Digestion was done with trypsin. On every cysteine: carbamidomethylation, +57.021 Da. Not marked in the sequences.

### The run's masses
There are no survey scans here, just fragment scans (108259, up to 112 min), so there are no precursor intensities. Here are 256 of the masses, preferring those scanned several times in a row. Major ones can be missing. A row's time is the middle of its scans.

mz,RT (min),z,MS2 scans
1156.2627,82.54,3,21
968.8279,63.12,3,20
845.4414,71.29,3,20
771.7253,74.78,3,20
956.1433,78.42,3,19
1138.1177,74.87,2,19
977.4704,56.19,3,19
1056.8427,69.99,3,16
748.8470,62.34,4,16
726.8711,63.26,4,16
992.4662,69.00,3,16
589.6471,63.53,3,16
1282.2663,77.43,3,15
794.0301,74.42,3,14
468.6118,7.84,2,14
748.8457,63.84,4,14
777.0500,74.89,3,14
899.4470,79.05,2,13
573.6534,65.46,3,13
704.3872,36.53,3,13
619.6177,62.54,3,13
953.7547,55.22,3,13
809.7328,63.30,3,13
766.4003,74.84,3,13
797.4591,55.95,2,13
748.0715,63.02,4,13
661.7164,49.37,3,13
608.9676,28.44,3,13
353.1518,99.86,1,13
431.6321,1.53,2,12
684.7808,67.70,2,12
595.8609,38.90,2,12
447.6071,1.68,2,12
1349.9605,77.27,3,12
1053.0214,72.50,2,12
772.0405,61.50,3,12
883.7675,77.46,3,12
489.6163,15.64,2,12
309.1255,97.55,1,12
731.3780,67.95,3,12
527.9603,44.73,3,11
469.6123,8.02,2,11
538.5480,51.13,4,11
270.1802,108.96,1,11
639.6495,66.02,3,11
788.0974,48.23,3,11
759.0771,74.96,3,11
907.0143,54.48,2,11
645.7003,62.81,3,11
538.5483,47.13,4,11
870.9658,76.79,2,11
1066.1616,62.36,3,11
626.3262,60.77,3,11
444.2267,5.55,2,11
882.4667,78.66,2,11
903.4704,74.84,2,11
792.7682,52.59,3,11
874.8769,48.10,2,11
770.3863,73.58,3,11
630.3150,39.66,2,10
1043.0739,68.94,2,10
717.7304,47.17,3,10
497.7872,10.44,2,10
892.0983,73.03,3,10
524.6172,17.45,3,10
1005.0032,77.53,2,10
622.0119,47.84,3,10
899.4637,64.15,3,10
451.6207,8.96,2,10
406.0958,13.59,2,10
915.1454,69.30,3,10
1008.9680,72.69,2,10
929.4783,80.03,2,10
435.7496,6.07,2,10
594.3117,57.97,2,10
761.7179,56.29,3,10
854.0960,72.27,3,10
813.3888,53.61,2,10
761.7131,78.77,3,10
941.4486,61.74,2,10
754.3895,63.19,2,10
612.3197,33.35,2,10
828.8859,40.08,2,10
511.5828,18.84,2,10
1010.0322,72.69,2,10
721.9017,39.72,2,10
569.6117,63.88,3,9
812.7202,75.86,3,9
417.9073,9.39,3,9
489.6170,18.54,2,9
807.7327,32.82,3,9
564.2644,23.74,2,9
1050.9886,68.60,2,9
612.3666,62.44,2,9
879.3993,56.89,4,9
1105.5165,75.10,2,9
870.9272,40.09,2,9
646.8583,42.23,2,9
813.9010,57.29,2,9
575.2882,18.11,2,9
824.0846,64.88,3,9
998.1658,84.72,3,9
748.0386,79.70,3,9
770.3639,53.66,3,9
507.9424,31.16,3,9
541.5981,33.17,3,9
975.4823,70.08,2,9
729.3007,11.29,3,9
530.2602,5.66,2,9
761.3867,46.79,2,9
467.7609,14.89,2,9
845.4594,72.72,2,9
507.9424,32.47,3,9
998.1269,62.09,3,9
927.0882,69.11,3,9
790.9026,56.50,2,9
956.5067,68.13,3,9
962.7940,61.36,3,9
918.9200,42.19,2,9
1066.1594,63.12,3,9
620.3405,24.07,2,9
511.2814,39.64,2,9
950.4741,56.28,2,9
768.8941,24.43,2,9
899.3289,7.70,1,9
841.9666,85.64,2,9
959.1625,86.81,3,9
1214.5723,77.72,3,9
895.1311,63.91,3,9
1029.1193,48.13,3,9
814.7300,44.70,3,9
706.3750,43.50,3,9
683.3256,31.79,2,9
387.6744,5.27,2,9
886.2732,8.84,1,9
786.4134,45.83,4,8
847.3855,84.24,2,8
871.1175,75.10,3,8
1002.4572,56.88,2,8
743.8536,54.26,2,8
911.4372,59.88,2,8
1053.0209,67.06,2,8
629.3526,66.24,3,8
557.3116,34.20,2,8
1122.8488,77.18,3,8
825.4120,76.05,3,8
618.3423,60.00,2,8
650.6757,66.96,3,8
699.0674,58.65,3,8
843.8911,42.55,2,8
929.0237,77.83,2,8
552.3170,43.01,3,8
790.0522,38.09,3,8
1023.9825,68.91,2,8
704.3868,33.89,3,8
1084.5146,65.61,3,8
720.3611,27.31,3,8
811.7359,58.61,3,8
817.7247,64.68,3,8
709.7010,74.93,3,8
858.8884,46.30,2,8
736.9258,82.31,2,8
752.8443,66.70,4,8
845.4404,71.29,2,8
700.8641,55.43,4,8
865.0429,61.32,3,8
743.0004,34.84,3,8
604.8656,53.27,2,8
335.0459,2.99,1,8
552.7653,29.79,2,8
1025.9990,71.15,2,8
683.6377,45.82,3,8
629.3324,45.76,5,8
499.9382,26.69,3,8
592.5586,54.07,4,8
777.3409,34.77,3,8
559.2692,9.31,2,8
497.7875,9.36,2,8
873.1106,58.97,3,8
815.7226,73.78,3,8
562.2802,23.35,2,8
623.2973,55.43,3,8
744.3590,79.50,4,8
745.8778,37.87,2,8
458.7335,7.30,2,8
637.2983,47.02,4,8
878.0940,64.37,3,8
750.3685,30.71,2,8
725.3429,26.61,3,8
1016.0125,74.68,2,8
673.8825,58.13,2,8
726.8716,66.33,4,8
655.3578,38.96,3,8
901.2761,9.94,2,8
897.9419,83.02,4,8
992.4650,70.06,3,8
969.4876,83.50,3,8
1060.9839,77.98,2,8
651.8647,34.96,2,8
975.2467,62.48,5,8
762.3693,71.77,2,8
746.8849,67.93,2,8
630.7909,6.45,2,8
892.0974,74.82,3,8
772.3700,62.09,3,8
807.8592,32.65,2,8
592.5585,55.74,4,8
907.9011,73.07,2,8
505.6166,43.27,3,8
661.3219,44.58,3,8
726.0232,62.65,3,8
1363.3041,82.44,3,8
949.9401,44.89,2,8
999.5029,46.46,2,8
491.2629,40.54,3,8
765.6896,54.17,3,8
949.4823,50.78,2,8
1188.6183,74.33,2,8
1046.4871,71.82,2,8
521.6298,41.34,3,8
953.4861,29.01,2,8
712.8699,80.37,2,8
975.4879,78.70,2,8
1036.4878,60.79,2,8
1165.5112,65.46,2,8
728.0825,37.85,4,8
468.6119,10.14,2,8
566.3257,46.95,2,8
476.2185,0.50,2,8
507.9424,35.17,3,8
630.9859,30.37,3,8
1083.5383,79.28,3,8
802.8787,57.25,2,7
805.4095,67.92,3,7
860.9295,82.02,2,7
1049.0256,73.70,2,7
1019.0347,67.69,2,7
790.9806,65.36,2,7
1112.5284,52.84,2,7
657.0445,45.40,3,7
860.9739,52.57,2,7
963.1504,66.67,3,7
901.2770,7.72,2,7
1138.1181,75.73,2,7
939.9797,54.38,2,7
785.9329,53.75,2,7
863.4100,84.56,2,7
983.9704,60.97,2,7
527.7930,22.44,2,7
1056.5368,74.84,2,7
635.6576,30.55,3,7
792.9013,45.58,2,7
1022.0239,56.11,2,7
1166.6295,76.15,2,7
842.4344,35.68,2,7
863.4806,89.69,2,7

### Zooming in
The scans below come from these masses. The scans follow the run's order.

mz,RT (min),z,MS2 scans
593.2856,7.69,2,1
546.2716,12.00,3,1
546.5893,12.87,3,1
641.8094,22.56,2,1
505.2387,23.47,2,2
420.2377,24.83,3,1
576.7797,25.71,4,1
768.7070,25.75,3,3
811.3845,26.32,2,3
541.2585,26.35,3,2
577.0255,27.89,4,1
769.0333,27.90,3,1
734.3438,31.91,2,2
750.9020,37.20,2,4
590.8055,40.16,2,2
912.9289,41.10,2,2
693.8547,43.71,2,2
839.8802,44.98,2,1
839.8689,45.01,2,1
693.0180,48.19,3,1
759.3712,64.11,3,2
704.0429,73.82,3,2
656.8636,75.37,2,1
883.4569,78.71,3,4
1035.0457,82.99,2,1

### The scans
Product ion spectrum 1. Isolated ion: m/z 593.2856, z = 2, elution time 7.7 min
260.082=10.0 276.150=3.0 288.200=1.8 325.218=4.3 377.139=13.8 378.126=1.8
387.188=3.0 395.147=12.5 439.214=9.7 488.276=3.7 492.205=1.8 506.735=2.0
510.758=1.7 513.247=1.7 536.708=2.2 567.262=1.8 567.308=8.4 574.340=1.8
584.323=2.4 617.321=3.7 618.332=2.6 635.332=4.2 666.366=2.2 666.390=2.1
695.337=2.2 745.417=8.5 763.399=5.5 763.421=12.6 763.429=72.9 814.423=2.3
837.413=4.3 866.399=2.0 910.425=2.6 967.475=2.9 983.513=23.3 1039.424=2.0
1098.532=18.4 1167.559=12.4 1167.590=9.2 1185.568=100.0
Match: SDGYPVKYEK
Confidence in the match: 0.99
Assignments:
mz,ion
1185.568,p+
763.429,y6+
983.513,y8+
1098.532,y9+
260.082,b3+
439.214,y3+
745.417,y6-H2O+
567.308,y4+
325.218,int. PVK
617.321,int. PVKYE
276.150,y2+
910.425,b8+
666.366,y5+

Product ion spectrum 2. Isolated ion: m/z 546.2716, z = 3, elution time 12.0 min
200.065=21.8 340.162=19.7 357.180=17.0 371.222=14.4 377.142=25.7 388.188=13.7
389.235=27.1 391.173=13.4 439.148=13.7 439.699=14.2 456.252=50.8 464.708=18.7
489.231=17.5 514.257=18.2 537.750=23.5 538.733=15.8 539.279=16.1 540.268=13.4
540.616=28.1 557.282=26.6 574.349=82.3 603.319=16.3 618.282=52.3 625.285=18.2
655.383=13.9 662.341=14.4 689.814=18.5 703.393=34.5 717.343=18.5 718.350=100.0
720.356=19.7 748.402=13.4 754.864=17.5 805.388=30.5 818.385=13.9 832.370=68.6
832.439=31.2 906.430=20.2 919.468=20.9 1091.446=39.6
Match: AREVFDSEEGKELK
Confidence in the match: 0.99
Assignments:
mz,ion
718.350,b6+
574.349,y5+
456.252,b4+
703.393,y6+
832.439,y7+
805.388,b7+
389.235,y3+
919.468,y8+
340.162,b3-NH3+
357.180,b3+
603.319,b5+
371.222,y3-H2O+
540.268,p-H2O+++

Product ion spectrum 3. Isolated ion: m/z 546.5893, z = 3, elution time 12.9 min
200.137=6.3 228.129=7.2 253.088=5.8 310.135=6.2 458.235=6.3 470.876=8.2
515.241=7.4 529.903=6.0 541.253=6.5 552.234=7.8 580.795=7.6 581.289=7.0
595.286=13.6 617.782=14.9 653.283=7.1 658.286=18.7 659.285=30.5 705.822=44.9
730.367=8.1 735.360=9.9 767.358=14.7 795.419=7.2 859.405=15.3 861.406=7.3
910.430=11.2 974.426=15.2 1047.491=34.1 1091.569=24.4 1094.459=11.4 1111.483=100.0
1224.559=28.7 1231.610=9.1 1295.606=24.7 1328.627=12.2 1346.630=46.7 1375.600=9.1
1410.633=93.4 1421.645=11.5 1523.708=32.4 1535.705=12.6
Match: NLDAIHDTVHEM(ox)AR
Confidence in the match: 0.98
Assignments:
mz,ion
1111.483,y9+
1410.633,y12+
1346.630,y12-CH4SO+
705.822,y12++
1047.491,y9-CH4SO+
1523.708,y13+
659.285,y5+
1224.559,y10+
1295.606,y11+
859.405,y7+
974.426,y8+
595.286,y5-CH4SO+
1094.459,y9-NH3+
910.430,y8-CH4SO+
1231.610,y11-CH4SO+
1375.600,b12-NH3+
228.129,b2+
200.137,a2+

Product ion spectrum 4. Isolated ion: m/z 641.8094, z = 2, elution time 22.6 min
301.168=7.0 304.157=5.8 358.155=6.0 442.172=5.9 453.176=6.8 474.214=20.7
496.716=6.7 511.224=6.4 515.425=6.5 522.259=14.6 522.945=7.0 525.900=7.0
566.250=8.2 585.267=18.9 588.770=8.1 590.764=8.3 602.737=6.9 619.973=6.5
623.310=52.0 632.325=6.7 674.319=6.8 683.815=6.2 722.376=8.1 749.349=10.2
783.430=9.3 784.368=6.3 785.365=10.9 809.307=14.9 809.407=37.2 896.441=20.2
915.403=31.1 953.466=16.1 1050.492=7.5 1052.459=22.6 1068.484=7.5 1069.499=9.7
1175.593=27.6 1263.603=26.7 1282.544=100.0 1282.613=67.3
Match: LTDGSSVTFAER
Confidence in the match: 0.99
Assignments:
mz,ion
1282.613,p+
623.310,y5+
809.407,y7+
474.214,b5+
896.441,y8+
585.267,y11++
953.466,y9+
522.259,y4+
722.376,y6+
1050.492,y10-H2O+
1068.484,y10+
304.157,y2+

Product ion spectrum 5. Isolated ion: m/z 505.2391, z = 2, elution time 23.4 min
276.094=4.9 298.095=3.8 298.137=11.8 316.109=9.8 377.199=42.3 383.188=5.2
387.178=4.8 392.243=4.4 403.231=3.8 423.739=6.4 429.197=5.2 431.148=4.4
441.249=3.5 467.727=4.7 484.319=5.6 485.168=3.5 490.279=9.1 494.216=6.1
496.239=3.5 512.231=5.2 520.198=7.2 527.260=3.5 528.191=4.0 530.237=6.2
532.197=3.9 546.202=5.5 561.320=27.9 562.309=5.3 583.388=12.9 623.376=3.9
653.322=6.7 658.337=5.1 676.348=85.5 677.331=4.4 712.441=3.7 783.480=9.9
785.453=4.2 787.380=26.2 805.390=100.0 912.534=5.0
Match: GFEDAITEK
Confidence in the match: 0.99
Assignments:
mz,ion
805.390,y7+
676.348,y6+
377.199,y3+
561.320,y5+
787.380,y7-H2O+
316.109,int. EDA
490.279,y4+
520.198,b5+
429.197,int. EDAI
658.337,y6-H2O+
467.727,y8-H2O++
431.148,b4-H2O+
496.239,p-H2O++

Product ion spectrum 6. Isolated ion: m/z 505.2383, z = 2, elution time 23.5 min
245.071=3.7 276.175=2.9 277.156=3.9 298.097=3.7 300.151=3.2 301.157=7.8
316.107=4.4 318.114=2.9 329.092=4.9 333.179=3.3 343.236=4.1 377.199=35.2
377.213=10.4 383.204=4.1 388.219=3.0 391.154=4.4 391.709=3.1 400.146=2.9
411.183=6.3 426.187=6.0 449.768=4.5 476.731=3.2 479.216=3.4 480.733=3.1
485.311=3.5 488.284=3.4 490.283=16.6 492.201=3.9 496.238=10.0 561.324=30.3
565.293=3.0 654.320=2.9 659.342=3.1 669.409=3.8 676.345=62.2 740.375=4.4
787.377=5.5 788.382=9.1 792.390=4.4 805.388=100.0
The same precursor as scan 5 and at about the same time. The peaks in common include that scan's y3+, y4+, y5+, y6+ and y7+.
Match: GFEDAITEK
Confidence in the match: 0.99
Assignments:
mz,ion
805.388,y7+
676.345,y6+
377.199,y3+
561.324,y5+
490.283,y4+
496.238,p-H2O++
787.377,y7-H2O+
476.731,y8++
300.151,int. DAI

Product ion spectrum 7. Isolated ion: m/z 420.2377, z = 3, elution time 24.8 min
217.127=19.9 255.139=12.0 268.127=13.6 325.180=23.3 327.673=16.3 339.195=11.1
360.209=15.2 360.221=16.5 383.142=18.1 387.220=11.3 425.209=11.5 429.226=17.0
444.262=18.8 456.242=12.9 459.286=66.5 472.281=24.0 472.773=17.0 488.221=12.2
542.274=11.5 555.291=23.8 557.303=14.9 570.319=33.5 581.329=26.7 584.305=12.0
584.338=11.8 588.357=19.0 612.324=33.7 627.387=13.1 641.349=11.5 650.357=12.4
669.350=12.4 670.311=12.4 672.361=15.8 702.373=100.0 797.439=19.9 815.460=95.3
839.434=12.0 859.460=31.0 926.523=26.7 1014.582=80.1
Match: PFAKLDQVGVGK
Confidence in the match: 0.99
Assignments:
mz,ion
702.373,y7+
815.460,y8+
1014.582,y10+
459.286,y5+
570.319,y6-NH3+
581.329,y11++
926.523,y9-NH3+
472.281,y9++
797.439,y8-H2O+
444.262,b4+
360.221,y4+
672.361,b6+
456.242,int. LDQV

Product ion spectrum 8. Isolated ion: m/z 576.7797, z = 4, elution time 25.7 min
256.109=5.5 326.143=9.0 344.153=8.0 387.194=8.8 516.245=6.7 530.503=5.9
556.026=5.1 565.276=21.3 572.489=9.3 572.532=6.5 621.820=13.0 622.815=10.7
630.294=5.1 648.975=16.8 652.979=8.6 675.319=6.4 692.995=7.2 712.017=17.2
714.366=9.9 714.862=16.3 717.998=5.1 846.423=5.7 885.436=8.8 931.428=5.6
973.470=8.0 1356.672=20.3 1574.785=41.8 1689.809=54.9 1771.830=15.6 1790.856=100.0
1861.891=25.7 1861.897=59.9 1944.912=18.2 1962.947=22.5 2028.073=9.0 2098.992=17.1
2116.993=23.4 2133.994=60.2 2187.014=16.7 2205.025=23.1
Match: VAGNTATDFANIDKAPEERER
Confidence in the match: 0.99
Assignments:
mz,ion
1790.856,y15+
2133.994,y19+
1861.897,y16+
1689.809,y14+
1574.785,y13+
2116.993,y19-NH3+
2205.025,y20+
1962.947,y17+
565.276,y9++
1356.672,y11+
1944.912,y17-H2O+
712.017,y19+++
2187.014,y20-H2O+
714.862,y12++ isotope
621.820,y10++
714.366,y12++
344.153,int. AGNT
973.470,y17-NH3++
692.995,y18+++
572.532,p-NH3++++
931.428,b10-NH3+

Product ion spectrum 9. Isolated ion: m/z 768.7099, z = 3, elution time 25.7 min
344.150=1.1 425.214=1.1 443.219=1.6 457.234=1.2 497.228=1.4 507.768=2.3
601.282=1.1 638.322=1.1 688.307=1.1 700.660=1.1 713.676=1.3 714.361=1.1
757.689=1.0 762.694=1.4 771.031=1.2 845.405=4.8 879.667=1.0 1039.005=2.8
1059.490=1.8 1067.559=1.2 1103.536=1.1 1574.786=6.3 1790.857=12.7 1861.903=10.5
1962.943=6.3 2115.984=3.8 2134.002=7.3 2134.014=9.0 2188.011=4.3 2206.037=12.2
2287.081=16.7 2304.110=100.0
Same neutral mass as scan 8, in a different charge state and at about the same time. Recurring here: that scan's y12++, y13+, y15+, y16+, y17+ and y19+.
Match: VAGNTATDFANIDKAPEERER
Confidence in the match: 0.90
Assignments:
mz,ion
2304.110,p+
1790.857,y15+
1861.903,y16+
2134.014,y19+
1962.943,y17+
1574.786,y13+
845.405,y14++
2188.011,y20-NH3+
2115.984,y19-H2O+
1039.005,y18++
507.768,y8++
443.219,b5+
497.228,b6-NH3+
762.694,p-H2O+++
425.214,b5-H2O+
714.361,y12++

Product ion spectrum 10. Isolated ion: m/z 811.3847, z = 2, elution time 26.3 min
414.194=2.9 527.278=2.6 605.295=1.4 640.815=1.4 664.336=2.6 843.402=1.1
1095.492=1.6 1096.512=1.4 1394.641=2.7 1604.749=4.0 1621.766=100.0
Against scan 3, the neutral mass is about 15.99 Da lighter. Moved by the same mass: scan 3's y7+ to 843.402, y9+ to 1095.492, y12+ to 1394.641.
Match: NLDAIHDTVHEMAR
Confidence in the match: 0.90
Assignments:
mz,ion
1621.766,p+
414.194,b4+
1394.641,y12+
664.336,b6+
527.278,b5+
1095.492,y9+
843.402,y7+

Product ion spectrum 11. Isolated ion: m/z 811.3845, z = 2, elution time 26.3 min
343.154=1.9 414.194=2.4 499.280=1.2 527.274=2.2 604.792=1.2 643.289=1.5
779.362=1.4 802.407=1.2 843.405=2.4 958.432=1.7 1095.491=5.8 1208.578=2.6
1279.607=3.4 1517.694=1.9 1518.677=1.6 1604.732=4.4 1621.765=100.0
The same precursor as scan 10 and at about the same time. Shared peaks include scan 10's b4+, b5+, y7+ and y9+.
Match: NLDAIHDTVHEMAR
Confidence in the match: 0.90
Assignments:
mz,ion
1621.765,p+
1095.491,y9+
1279.607,y11+
1208.578,y10+
414.194,b4+
843.405,y7+
527.274,b5+
343.154,b3+
958.432,y8+
643.289,y5+
779.362,b7+
604.792,y10++
499.280,a5+

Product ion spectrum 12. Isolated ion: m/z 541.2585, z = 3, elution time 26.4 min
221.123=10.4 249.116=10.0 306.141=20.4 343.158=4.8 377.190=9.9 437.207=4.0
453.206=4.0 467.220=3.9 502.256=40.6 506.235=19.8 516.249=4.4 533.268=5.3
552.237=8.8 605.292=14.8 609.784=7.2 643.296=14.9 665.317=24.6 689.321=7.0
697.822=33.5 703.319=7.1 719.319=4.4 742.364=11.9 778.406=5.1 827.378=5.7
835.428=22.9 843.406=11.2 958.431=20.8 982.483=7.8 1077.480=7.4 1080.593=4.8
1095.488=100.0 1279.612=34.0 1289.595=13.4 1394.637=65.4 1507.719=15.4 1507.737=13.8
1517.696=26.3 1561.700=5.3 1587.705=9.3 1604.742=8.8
The same neutral mass as scan 11, in a different charge state and at about the same time. Shared peaks include that scan's b3+, y5+, y7+, y8+, y9+ and y11+.
Match: NLDAIHDTVHEMAR
Confidence in the match: 0.99
Assignments:
mz,ion
1095.488,y9+
1394.637,y12+
1279.612,y11+
697.822,y12++
958.431,y8+
506.235,y4+
643.296,y5+
1507.737,y13+
742.364,y6+
843.406,y7+
377.190,y3+
1077.480,y9-H2O+
343.158,b3+
453.206,int. HDTV
467.220,int. IHDT

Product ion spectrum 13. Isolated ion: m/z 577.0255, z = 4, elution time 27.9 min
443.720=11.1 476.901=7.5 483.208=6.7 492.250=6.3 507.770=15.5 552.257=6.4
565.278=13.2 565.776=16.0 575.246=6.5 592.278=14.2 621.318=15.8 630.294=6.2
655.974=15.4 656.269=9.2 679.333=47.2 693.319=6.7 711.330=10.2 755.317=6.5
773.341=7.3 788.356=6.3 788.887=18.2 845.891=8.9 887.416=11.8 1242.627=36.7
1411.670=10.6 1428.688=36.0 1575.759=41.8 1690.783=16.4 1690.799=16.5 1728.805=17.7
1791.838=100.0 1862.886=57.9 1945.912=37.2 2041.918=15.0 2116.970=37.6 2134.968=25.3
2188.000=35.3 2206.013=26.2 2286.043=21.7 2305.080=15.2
Compared with scan 9, this peptide measures about 0.97 Da heavier. Shared peaks include scan 9's y8++. Moved by the same mass, divided by the ion's charge: that scan's y13+ to 1575.759, y14++ to 845.891, y15+ to 1791.838, y16+ to 1862.886, y19+ to 2134.968.
Match: VAGNTATDFAN(deam)IDKAPEERER
Confidence in the match: 0.98
Assignments:
mz,ion
1791.838,y15+
1862.886,y16+
679.333,y11++
1575.759,y13+
2116.970,y19-H2O+
1945.912,y17-H2O+
1242.627,y10+
1428.688,y12+
2188.000,y20-H2O+
2206.013,y20+
2134.968,y19+
1690.799,y14+
565.776,y9++ isotope
507.770,y8++
2305.080,p+
565.278,y9++
887.416,y15-H2O++
443.720,y7++
1411.670,y12-NH3+
845.891,y14++
476.901,y12+++
693.319,y18+++
552.257,y20++++

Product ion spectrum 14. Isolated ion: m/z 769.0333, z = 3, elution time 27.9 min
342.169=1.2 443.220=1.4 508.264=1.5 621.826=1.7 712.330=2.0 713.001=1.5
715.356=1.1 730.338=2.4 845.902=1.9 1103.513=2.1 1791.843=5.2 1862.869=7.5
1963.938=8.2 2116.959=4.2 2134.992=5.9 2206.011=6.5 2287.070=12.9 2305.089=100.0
The same neutral mass as scan 13, at another charge and at about the same time. The peaks in common include that scan's y14++, y15+, y16+, y19+ and y20+.
Match: VAGNTATDFAN(deam)IDKAPEERER
Confidence in the match: 0.80
Assignments:
mz,ion
2305.089,p+
1963.938,y17+
1862.869,y16+
2206.011,y20+
2134.992,y19+
1791.843,y15+
2116.959,y19-H2O+
730.338,b8+
1103.513,y20++
712.330,b8-H2O+
845.902,y14++
621.826,y10++
443.220,b5+

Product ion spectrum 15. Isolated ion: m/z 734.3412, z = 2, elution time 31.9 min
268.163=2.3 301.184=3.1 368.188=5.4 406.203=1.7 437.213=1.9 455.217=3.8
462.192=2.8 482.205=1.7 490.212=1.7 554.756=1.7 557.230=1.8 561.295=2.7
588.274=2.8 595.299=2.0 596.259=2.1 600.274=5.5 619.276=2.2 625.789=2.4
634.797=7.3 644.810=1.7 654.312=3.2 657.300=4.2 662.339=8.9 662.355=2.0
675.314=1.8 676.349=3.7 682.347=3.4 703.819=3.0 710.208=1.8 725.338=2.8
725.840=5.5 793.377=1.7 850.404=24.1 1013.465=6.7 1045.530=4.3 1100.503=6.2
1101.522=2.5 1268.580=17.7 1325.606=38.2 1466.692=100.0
Match: AAGPASYGMTDTLGR
Confidence in the match: 0.99
Assignments:
mz,ion
1325.606,y13+
850.404,y8+
1268.580,y12+
662.339,y6+
634.797,y12++
1013.465,y9+
1100.503,y10+
600.274,b7-H2O+
725.840,p-NH3++
368.188,b5+
657.300,b8-H2O+
455.217,b6+
654.312,y13-H2O++
725.338,p-H2O++
561.295,y5+
625.789,y12-H2O++
437.213,b6-H2O+
675.314,b8+
793.377,y7+

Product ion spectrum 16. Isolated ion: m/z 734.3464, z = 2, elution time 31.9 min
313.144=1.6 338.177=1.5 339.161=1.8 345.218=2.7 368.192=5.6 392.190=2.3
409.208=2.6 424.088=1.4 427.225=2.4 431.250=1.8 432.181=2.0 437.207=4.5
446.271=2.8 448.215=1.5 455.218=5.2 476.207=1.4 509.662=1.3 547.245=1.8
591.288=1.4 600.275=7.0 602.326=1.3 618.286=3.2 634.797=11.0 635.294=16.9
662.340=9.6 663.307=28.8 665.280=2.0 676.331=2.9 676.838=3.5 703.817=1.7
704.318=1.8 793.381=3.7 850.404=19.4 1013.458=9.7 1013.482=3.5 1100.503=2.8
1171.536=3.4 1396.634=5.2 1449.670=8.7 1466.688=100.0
Same precursor as scan 15 and at about the same time. The peaks in common include that scan's b5+, b6+, y6+, y7+, y8+, y9+, y10+ and y12++.
Match: AAGPASYGMTDTLGR
Confidence in the match: 0.99
Assignments:
mz,ion
663.307,y13++
850.404,y8+
635.294,y12++ isotope
634.797,y12++
662.340,y6+
600.275,b7-H2O+
368.192,b5+
1396.634,y14+
455.218,b6+
437.207,b6-H2O+
793.381,y7+
1013.482,y9+
1171.536,y11+
618.286,b7+
1100.503,y10+
446.271,y4+
345.218,y3+
427.225,a6+

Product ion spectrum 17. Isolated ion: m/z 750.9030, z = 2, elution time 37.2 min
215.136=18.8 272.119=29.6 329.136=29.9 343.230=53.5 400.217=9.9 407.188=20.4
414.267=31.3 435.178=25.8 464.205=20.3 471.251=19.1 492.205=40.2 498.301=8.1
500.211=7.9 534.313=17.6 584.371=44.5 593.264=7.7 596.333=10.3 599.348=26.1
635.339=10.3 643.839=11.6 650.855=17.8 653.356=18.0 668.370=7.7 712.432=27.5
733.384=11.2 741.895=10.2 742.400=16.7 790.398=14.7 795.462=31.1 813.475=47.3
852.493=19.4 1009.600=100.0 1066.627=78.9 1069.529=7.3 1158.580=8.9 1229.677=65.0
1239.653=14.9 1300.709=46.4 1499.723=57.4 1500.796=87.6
Match: AEAYGPVTQGIAKPV
Confidence in the match: 0.99
Assignments:
mz,ion
1009.600,y10+
1500.796,p+
1066.627,y11+
1229.677,y12+
343.230,y3+
813.475,y8+
1300.709,y13+
584.371,y6+
492.205,b5+
414.267,y4+
795.462,y8-H2O+
272.119,b3+
712.432,y7+
435.178,b4+
407.188,a4+
215.136,y2+
650.855,y13++
742.400,p-NH3++
643.839,b13++
596.333,int. PVTQGI
635.339,b13-NH3++
741.895,p-H2O++
400.217,int. TQGI
1158.580,b12+
1069.529,b11-H2O+

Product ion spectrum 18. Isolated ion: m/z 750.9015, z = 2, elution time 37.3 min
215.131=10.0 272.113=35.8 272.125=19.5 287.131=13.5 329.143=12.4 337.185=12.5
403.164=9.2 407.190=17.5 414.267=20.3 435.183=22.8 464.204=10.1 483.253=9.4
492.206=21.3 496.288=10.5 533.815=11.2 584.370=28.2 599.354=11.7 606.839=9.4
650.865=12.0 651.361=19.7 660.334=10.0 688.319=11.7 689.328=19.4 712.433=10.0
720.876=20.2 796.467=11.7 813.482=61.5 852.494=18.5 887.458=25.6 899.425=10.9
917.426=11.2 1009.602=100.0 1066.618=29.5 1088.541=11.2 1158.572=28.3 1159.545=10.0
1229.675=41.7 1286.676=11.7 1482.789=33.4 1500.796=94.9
Same precursor as scan 17 and at about the same time. Shared peaks include scan 17's y4+, y6+, y7+, y8+, y10+, y11+, y12+ and y13++.
Match: AEAYGPVTQGIAKPV
Confidence in the match: 0.99
Assignments:
mz,ion
1009.602,y10+
1500.796,p+
813.482,y8+
1229.675,y12+
1066.618,y11+
1158.572,b12+
584.370,y6+
435.183,b4+
492.206,b5+
414.267,y4+
272.125,b3+
407.190,a4+
287.131,int. TQG
650.865,y13++
688.319,b7+
796.467,y8-NH3+
1286.676,b13+
533.815,y11++
917.426,b9+
899.425,b9-H2O+
496.288,y10-H2O++
660.334,a7+
712.433,y7+
483.253,int. PVTQG
606.839,y12-NH3++

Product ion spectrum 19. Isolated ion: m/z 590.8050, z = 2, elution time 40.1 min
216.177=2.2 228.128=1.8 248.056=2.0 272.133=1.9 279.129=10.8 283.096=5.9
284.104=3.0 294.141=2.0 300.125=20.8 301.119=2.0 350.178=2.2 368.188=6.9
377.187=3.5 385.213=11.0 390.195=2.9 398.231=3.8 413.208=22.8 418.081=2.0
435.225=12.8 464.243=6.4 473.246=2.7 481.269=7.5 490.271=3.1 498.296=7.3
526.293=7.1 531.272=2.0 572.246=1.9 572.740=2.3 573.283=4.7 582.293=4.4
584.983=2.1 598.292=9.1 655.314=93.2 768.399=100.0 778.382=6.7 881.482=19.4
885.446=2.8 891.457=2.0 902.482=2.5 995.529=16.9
Match: GQNILGYRPY
Confidence in the match: 0.99
Assignments:
mz,ion
768.399,y6+
655.314,y5+
413.208,b4+
300.125,b3+
881.482,y7+
995.529,y8+
435.225,y3+
385.213,a4+
279.129,y2+
598.292,y4+
498.296,a5+
526.293,b5+
283.096,b3-NH3+
582.293,p-NH3++
377.187,int. GYR
490.271,int. LGYR
885.446,b8-NH3+
902.482,b8+
272.133,a3+

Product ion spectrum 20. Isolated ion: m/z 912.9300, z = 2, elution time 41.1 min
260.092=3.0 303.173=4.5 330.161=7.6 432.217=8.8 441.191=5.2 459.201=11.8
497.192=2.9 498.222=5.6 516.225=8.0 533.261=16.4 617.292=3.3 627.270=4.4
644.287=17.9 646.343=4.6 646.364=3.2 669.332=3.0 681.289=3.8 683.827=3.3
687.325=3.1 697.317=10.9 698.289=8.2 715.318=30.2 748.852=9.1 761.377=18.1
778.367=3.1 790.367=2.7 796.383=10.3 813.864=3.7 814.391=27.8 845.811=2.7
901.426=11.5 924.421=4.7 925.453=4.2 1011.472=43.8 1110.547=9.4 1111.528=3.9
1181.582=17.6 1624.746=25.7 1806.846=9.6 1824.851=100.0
Match: SLEEGQAVSYDLTEGAR
Confidence in the match: 0.99
Assignments:
mz,ion
1824.851,p+
1011.472,y9+
715.318,b7+
814.391,b8+
1624.746,y15+
761.377,y7+
644.287,b6+
1181.582,y11+
533.261,y5+
459.201,b4+
901.426,b9+
697.317,b7-H2O+
796.383,b8-H2O+
1110.547,y10+
432.217,y4+
698.289,b7-NH3+
516.225,b5+
330.161,b3+
498.222,b5-H2O+
441.191,b4-H2O+
924.421,y8+
646.343,y6+
303.173,y3+
627.270,b6-NH3+
683.827,y13++
687.325,a7+

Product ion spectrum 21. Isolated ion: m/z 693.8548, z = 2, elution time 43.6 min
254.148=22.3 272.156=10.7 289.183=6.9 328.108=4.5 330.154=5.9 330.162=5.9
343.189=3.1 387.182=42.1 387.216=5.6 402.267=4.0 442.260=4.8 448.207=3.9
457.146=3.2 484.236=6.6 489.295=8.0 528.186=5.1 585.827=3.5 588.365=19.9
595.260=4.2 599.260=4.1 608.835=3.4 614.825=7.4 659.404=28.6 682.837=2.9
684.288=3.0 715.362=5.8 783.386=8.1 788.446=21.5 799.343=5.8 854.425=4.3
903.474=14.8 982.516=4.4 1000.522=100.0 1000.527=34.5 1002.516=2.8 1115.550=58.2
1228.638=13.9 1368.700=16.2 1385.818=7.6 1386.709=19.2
Match: GTLDPDEAVSLAAK
Confidence in the match: 0.99
Assignments:
mz,ion
1115.550,y11+
387.182,b4+
1000.527,y10+
659.404,y7+
254.148,b3-H2O+
788.446,y8+
588.365,y6+
903.474,y9+
1228.638,y12+
272.156,b3+
489.295,y5+
614.825,y12++
289.183,y3+
484.236,b5+
330.162,int. TLD
799.343,b8+
982.516,y10-H2O+
599.260,b6+
402.267,y4+

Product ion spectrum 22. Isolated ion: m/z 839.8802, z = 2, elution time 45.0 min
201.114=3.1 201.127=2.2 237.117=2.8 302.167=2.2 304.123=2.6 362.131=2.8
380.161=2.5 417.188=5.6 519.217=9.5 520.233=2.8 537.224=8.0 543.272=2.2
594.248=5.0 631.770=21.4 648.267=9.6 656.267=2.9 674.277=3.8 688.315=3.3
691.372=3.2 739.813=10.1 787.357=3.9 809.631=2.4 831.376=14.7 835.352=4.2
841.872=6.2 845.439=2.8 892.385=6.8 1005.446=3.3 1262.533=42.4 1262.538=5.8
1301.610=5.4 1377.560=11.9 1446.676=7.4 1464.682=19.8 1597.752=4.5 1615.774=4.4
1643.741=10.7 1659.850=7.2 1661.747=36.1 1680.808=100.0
Match: SITDPCLGWEESER
Confidence in the match: 0.90
Assignments:
mz,ion
631.770,y10++
1377.560,y11+
739.813,y12++
892.385,y7+
1262.538,y10+
417.188,b4+
835.352,y6+
787.357,b7+
674.277,b6+
1005.446,y8+
656.267,b6-H2O+
520.233,y4+
201.127,b2+
302.167,b3+

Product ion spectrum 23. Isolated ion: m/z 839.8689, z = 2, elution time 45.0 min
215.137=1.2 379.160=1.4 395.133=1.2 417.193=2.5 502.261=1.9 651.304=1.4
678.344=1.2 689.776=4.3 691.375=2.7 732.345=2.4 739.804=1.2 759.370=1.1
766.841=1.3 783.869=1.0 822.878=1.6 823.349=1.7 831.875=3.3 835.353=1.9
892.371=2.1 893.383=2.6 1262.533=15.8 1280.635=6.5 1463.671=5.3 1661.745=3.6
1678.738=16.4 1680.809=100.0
The same precursor as scan 22 and at about the same time. Shared peaks include scan 22's b4+, y6+, y7+, y10+ and y12++.
Match: SITDPCLGWEESER
Confidence in the match: 0.90
Assignments:
mz,ion
1262.533,y10+
417.193,b4+
892.371,y7+
835.353,y6+
739.804,y12++

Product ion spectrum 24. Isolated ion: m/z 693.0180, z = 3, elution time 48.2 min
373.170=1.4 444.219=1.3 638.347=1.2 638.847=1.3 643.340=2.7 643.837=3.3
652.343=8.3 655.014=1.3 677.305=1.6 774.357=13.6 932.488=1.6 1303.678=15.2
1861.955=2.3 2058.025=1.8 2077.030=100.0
Match: DVGTLKDFADKLPGSEEQK
Confidence in the match: 0.60
Assignments:
mz,ion
2077.030,p+
1303.678,b12+
774.357,y7+
652.343,b12++
643.837,b12-H2O++ isotope
643.340,b12-H2O++
677.305,y6+
373.170,b4+
444.219,y8++

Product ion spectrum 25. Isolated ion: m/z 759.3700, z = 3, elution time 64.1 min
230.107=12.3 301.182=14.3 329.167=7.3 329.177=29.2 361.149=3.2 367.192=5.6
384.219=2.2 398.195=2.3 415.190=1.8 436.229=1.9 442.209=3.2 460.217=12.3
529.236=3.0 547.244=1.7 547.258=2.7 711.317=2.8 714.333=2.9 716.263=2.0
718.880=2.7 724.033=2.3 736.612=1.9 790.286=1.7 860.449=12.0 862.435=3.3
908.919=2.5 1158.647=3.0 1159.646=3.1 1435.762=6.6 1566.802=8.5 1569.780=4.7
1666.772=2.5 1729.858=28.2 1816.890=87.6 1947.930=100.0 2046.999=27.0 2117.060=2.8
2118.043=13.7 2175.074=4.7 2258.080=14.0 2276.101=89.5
Match: TGAVMSYMNYGIKPDIVSMAK
Confidence in the match: 0.99
Assignments:
mz,ion
1947.930,y17+
2276.101,p+
1816.890,y16+
329.177,b4+
1729.858,y15+
2046.999,y18+
2118.043,y19+
460.217,b5+
860.449,y8+
1566.802,y14+
1435.762,y13+
2175.074,y20+
442.209,b5-H2O+
1159.646,y11+ isotope
1158.647,y11+
529.236,b6-H2O+
547.258,b6+
436.229,y4+

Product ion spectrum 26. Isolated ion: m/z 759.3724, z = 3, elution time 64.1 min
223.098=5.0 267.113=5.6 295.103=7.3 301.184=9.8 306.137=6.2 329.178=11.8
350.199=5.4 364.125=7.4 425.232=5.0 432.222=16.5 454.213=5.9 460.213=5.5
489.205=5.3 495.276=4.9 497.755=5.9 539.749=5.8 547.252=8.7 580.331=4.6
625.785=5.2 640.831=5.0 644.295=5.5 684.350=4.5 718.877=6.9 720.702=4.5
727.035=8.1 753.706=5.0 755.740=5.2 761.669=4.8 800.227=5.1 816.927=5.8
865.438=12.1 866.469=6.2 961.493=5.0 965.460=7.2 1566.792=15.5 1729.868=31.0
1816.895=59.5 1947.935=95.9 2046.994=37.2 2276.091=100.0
Same precursor as scan 25 and at about the same time. Recurring here: scan 25's b4+, b6+, y14+, y15+, y16+, y17+ and y18+.
Match: TGAVMSYMNYGIKPDIVSMAK
Confidence in the match: 0.90
Assignments:
mz,ion
1947.935,y17+
1816.895,y16+
2046.994,y18+
1729.868,y15+
1566.792,y14+
865.438,y15++
329.178,b4+
301.184,a4+
547.252,b6+
965.460,y17-H2O++
753.706,p-NH3+++

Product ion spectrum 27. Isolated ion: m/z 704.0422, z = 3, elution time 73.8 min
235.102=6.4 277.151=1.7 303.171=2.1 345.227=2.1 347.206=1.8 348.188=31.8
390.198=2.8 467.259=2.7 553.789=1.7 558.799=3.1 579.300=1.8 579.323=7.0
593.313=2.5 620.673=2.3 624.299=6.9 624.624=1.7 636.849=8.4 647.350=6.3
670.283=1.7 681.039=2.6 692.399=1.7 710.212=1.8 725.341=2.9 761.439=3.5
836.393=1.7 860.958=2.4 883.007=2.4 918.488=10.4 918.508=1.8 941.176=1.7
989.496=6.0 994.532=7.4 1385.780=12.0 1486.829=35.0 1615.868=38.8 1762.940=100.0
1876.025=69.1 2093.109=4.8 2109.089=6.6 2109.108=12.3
Match: AYIFETLRPTPELSFAVR
Confidence in the match: 0.99
Assignments:
mz,ion
1762.940,y15+
1876.025,y16+
1615.868,y14+
1486.829,y13+
348.188,b3+
1385.780,y12+
636.849,y11++
994.532,b8+
579.323,y5+
624.299,b5+
235.102,b2+
558.799,y10++
725.341,b6+
390.198,int. IFE
345.227,y3+
918.508,y8+
277.151,int. YI
692.399,y6+

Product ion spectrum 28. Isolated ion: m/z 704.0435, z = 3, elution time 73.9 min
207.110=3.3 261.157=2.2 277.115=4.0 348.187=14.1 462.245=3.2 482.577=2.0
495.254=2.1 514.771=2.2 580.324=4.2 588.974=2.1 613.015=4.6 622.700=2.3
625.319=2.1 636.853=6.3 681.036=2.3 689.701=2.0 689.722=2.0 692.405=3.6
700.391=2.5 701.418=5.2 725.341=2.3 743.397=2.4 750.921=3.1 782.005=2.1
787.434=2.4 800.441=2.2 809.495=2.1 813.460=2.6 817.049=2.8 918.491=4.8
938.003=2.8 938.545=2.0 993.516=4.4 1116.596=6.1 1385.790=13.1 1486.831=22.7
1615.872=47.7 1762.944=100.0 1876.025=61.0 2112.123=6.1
Same precursor as scan 27 and at about the same time. Shared peaks include that scan's y6+, y8+, y11++, y12+, y13+, y14+, y15+ and y16+.
Match: AYIFETLRPTPELSFAVR
Confidence in the match: 0.99
Assignments:
mz,ion
1762.944,y15+
1876.025,y16+
1615.872,y14+
1486.831,y13+
348.187,b3+
1385.790,y12+
636.853,y11++
1116.596,y10+
918.491,y8+
277.115,int. FE
692.405,y6+
207.110,a2+
725.341,b6+
261.157,int. IF
495.254,b4+
625.319,int. PTPELS

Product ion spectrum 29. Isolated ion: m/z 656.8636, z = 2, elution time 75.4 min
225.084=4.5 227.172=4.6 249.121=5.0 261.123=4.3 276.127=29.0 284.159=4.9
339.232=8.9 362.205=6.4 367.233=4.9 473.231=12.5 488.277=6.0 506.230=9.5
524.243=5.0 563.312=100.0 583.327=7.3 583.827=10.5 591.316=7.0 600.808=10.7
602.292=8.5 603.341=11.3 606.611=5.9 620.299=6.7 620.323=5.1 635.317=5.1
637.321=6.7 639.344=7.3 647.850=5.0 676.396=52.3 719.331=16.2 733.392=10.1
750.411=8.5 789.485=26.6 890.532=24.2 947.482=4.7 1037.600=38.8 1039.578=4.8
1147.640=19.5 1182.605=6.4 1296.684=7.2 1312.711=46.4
Match: FQFTLIPYVKG
Confidence in the match: 0.99
Assignments:
mz,ion
563.312,y5+
676.396,y6+
1312.711,p+
1037.600,y9+
276.127,b2+
789.485,y7+
890.532,y8+
1147.640,y10-H2O+
583.827,y10++ isotope
733.392,b6-NH3+
506.230,b4-H2O+
750.411,b6+
583.327,y10++
620.299,b5-NH3+
637.321,b5+
362.205,int. FTL
249.121,int. FT
647.850,p-H2O++
524.243,b4+
227.172,int. LI
261.123,int. PY

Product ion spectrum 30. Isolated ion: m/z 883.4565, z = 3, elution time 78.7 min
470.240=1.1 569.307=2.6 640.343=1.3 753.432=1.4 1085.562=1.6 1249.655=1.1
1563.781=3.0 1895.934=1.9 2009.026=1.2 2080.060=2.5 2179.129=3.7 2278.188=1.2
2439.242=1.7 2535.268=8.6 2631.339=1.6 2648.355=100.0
Match: LPCVVAINAFPTDTKAELDFVEAK
Confidence in the match: 0.90
Assignments:
mz,ion
2648.355,p+
2535.268,y23+
2179.129,y20+
1563.781,y14+
569.307,b5+
2080.060,y19+
1895.934,y17+
1085.562,b10+
753.432,b7+
640.343,b6+
2009.026,y18+
2278.188,y21+
470.240,b4+

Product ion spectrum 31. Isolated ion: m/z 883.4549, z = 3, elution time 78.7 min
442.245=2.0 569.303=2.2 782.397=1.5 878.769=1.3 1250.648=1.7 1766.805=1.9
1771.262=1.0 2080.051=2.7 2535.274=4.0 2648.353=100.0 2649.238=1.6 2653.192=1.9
The same precursor as scan 30 and at about the same time. The peaks in common include that scan's b5+, y19+ and y23+.
Match: LPCVVAINAFPTDTKAELDFVEAK
Confidence in the match: 0.60
Assignments:
mz,ion
2648.353,p+
2535.274,y23+
2080.051,y19+
569.303,b5+
1250.648,y11+
782.397,y14++

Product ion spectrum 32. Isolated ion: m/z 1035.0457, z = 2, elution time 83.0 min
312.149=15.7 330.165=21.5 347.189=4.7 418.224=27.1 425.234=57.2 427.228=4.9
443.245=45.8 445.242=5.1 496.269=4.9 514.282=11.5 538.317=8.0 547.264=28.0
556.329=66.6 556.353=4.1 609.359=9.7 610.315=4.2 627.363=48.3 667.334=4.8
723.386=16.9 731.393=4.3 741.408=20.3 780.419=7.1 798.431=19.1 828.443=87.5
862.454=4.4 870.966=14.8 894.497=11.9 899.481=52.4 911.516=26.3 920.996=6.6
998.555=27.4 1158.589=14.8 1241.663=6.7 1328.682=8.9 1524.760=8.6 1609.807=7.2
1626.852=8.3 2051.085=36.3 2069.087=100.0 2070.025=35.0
Match: DLTIIANGLCVAPALEAAEK
Confidence in the match: 0.99
Assignments:
mz,ion
2069.087,p+
828.443,y8+
556.329,b5+
425.234,b4-H2O+
899.481,y9+
627.363,b6+
443.245,b4+
547.264,y5+
998.555,y10+
418.224,y4+
911.516,b9+
330.165,b3+
741.408,b7+
798.431,b8+
312.149,b3-H2O+
1158.589,y11+
894.497,b9-NH3+
609.359,b6-H2O+
1328.682,y13+
1626.852,y16+
538.317,b5-H2O+
1609.807,y16-NH3+
780.419,b8-H2O+
1241.663,b12+
920.996,y18++
347.189,y3+
731.393,y7+

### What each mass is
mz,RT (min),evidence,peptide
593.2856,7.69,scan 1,SDGYPVKYEK
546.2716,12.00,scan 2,AREVFDSEEGKELK
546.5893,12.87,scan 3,NLDAIHDTVHEM(ox)AR
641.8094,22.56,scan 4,LTDGSSVTFAER
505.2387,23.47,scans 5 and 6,GFEDAITEK
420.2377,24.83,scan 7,PFAKLDQVGVGK
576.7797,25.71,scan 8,VAGNTATDFANIDKAPEERER
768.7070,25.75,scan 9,VAGNTATDFANIDKAPEERER
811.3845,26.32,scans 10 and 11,NLDAIHDTVHEMAR
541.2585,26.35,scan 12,NLDAIHDTVHEMAR
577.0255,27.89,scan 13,VAGNTATDFAN(deam)IDKAPEERER
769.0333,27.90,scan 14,VAGNTATDFAN(deam)IDKAPEERER (uncertain)
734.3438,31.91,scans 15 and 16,AAGPASYGMTDTLGR
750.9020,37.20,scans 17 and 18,AEAYGPVTQGIAKPV
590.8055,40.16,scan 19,GQNILGYRPY
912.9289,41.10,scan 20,SLEEGQAVSYDLTEGAR
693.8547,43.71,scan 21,GTLDPDEAVSLAAK
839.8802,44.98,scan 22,SITDPCLGWEESER
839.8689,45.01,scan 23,SITDPCLGWEESER
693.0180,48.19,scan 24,DVGTLKDFADKLPGSEEQK (uncertain)
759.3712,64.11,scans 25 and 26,TGAVMSYMNYGIKPDIVSMAK
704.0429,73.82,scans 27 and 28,AYIFETLRPTPELSFAVR
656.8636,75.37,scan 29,FQFTLIPYVKG
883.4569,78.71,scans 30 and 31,LPCVVAINAFPTDTKAELDFVEAK
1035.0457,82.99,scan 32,DLTIIANGLCVAPALEAAEK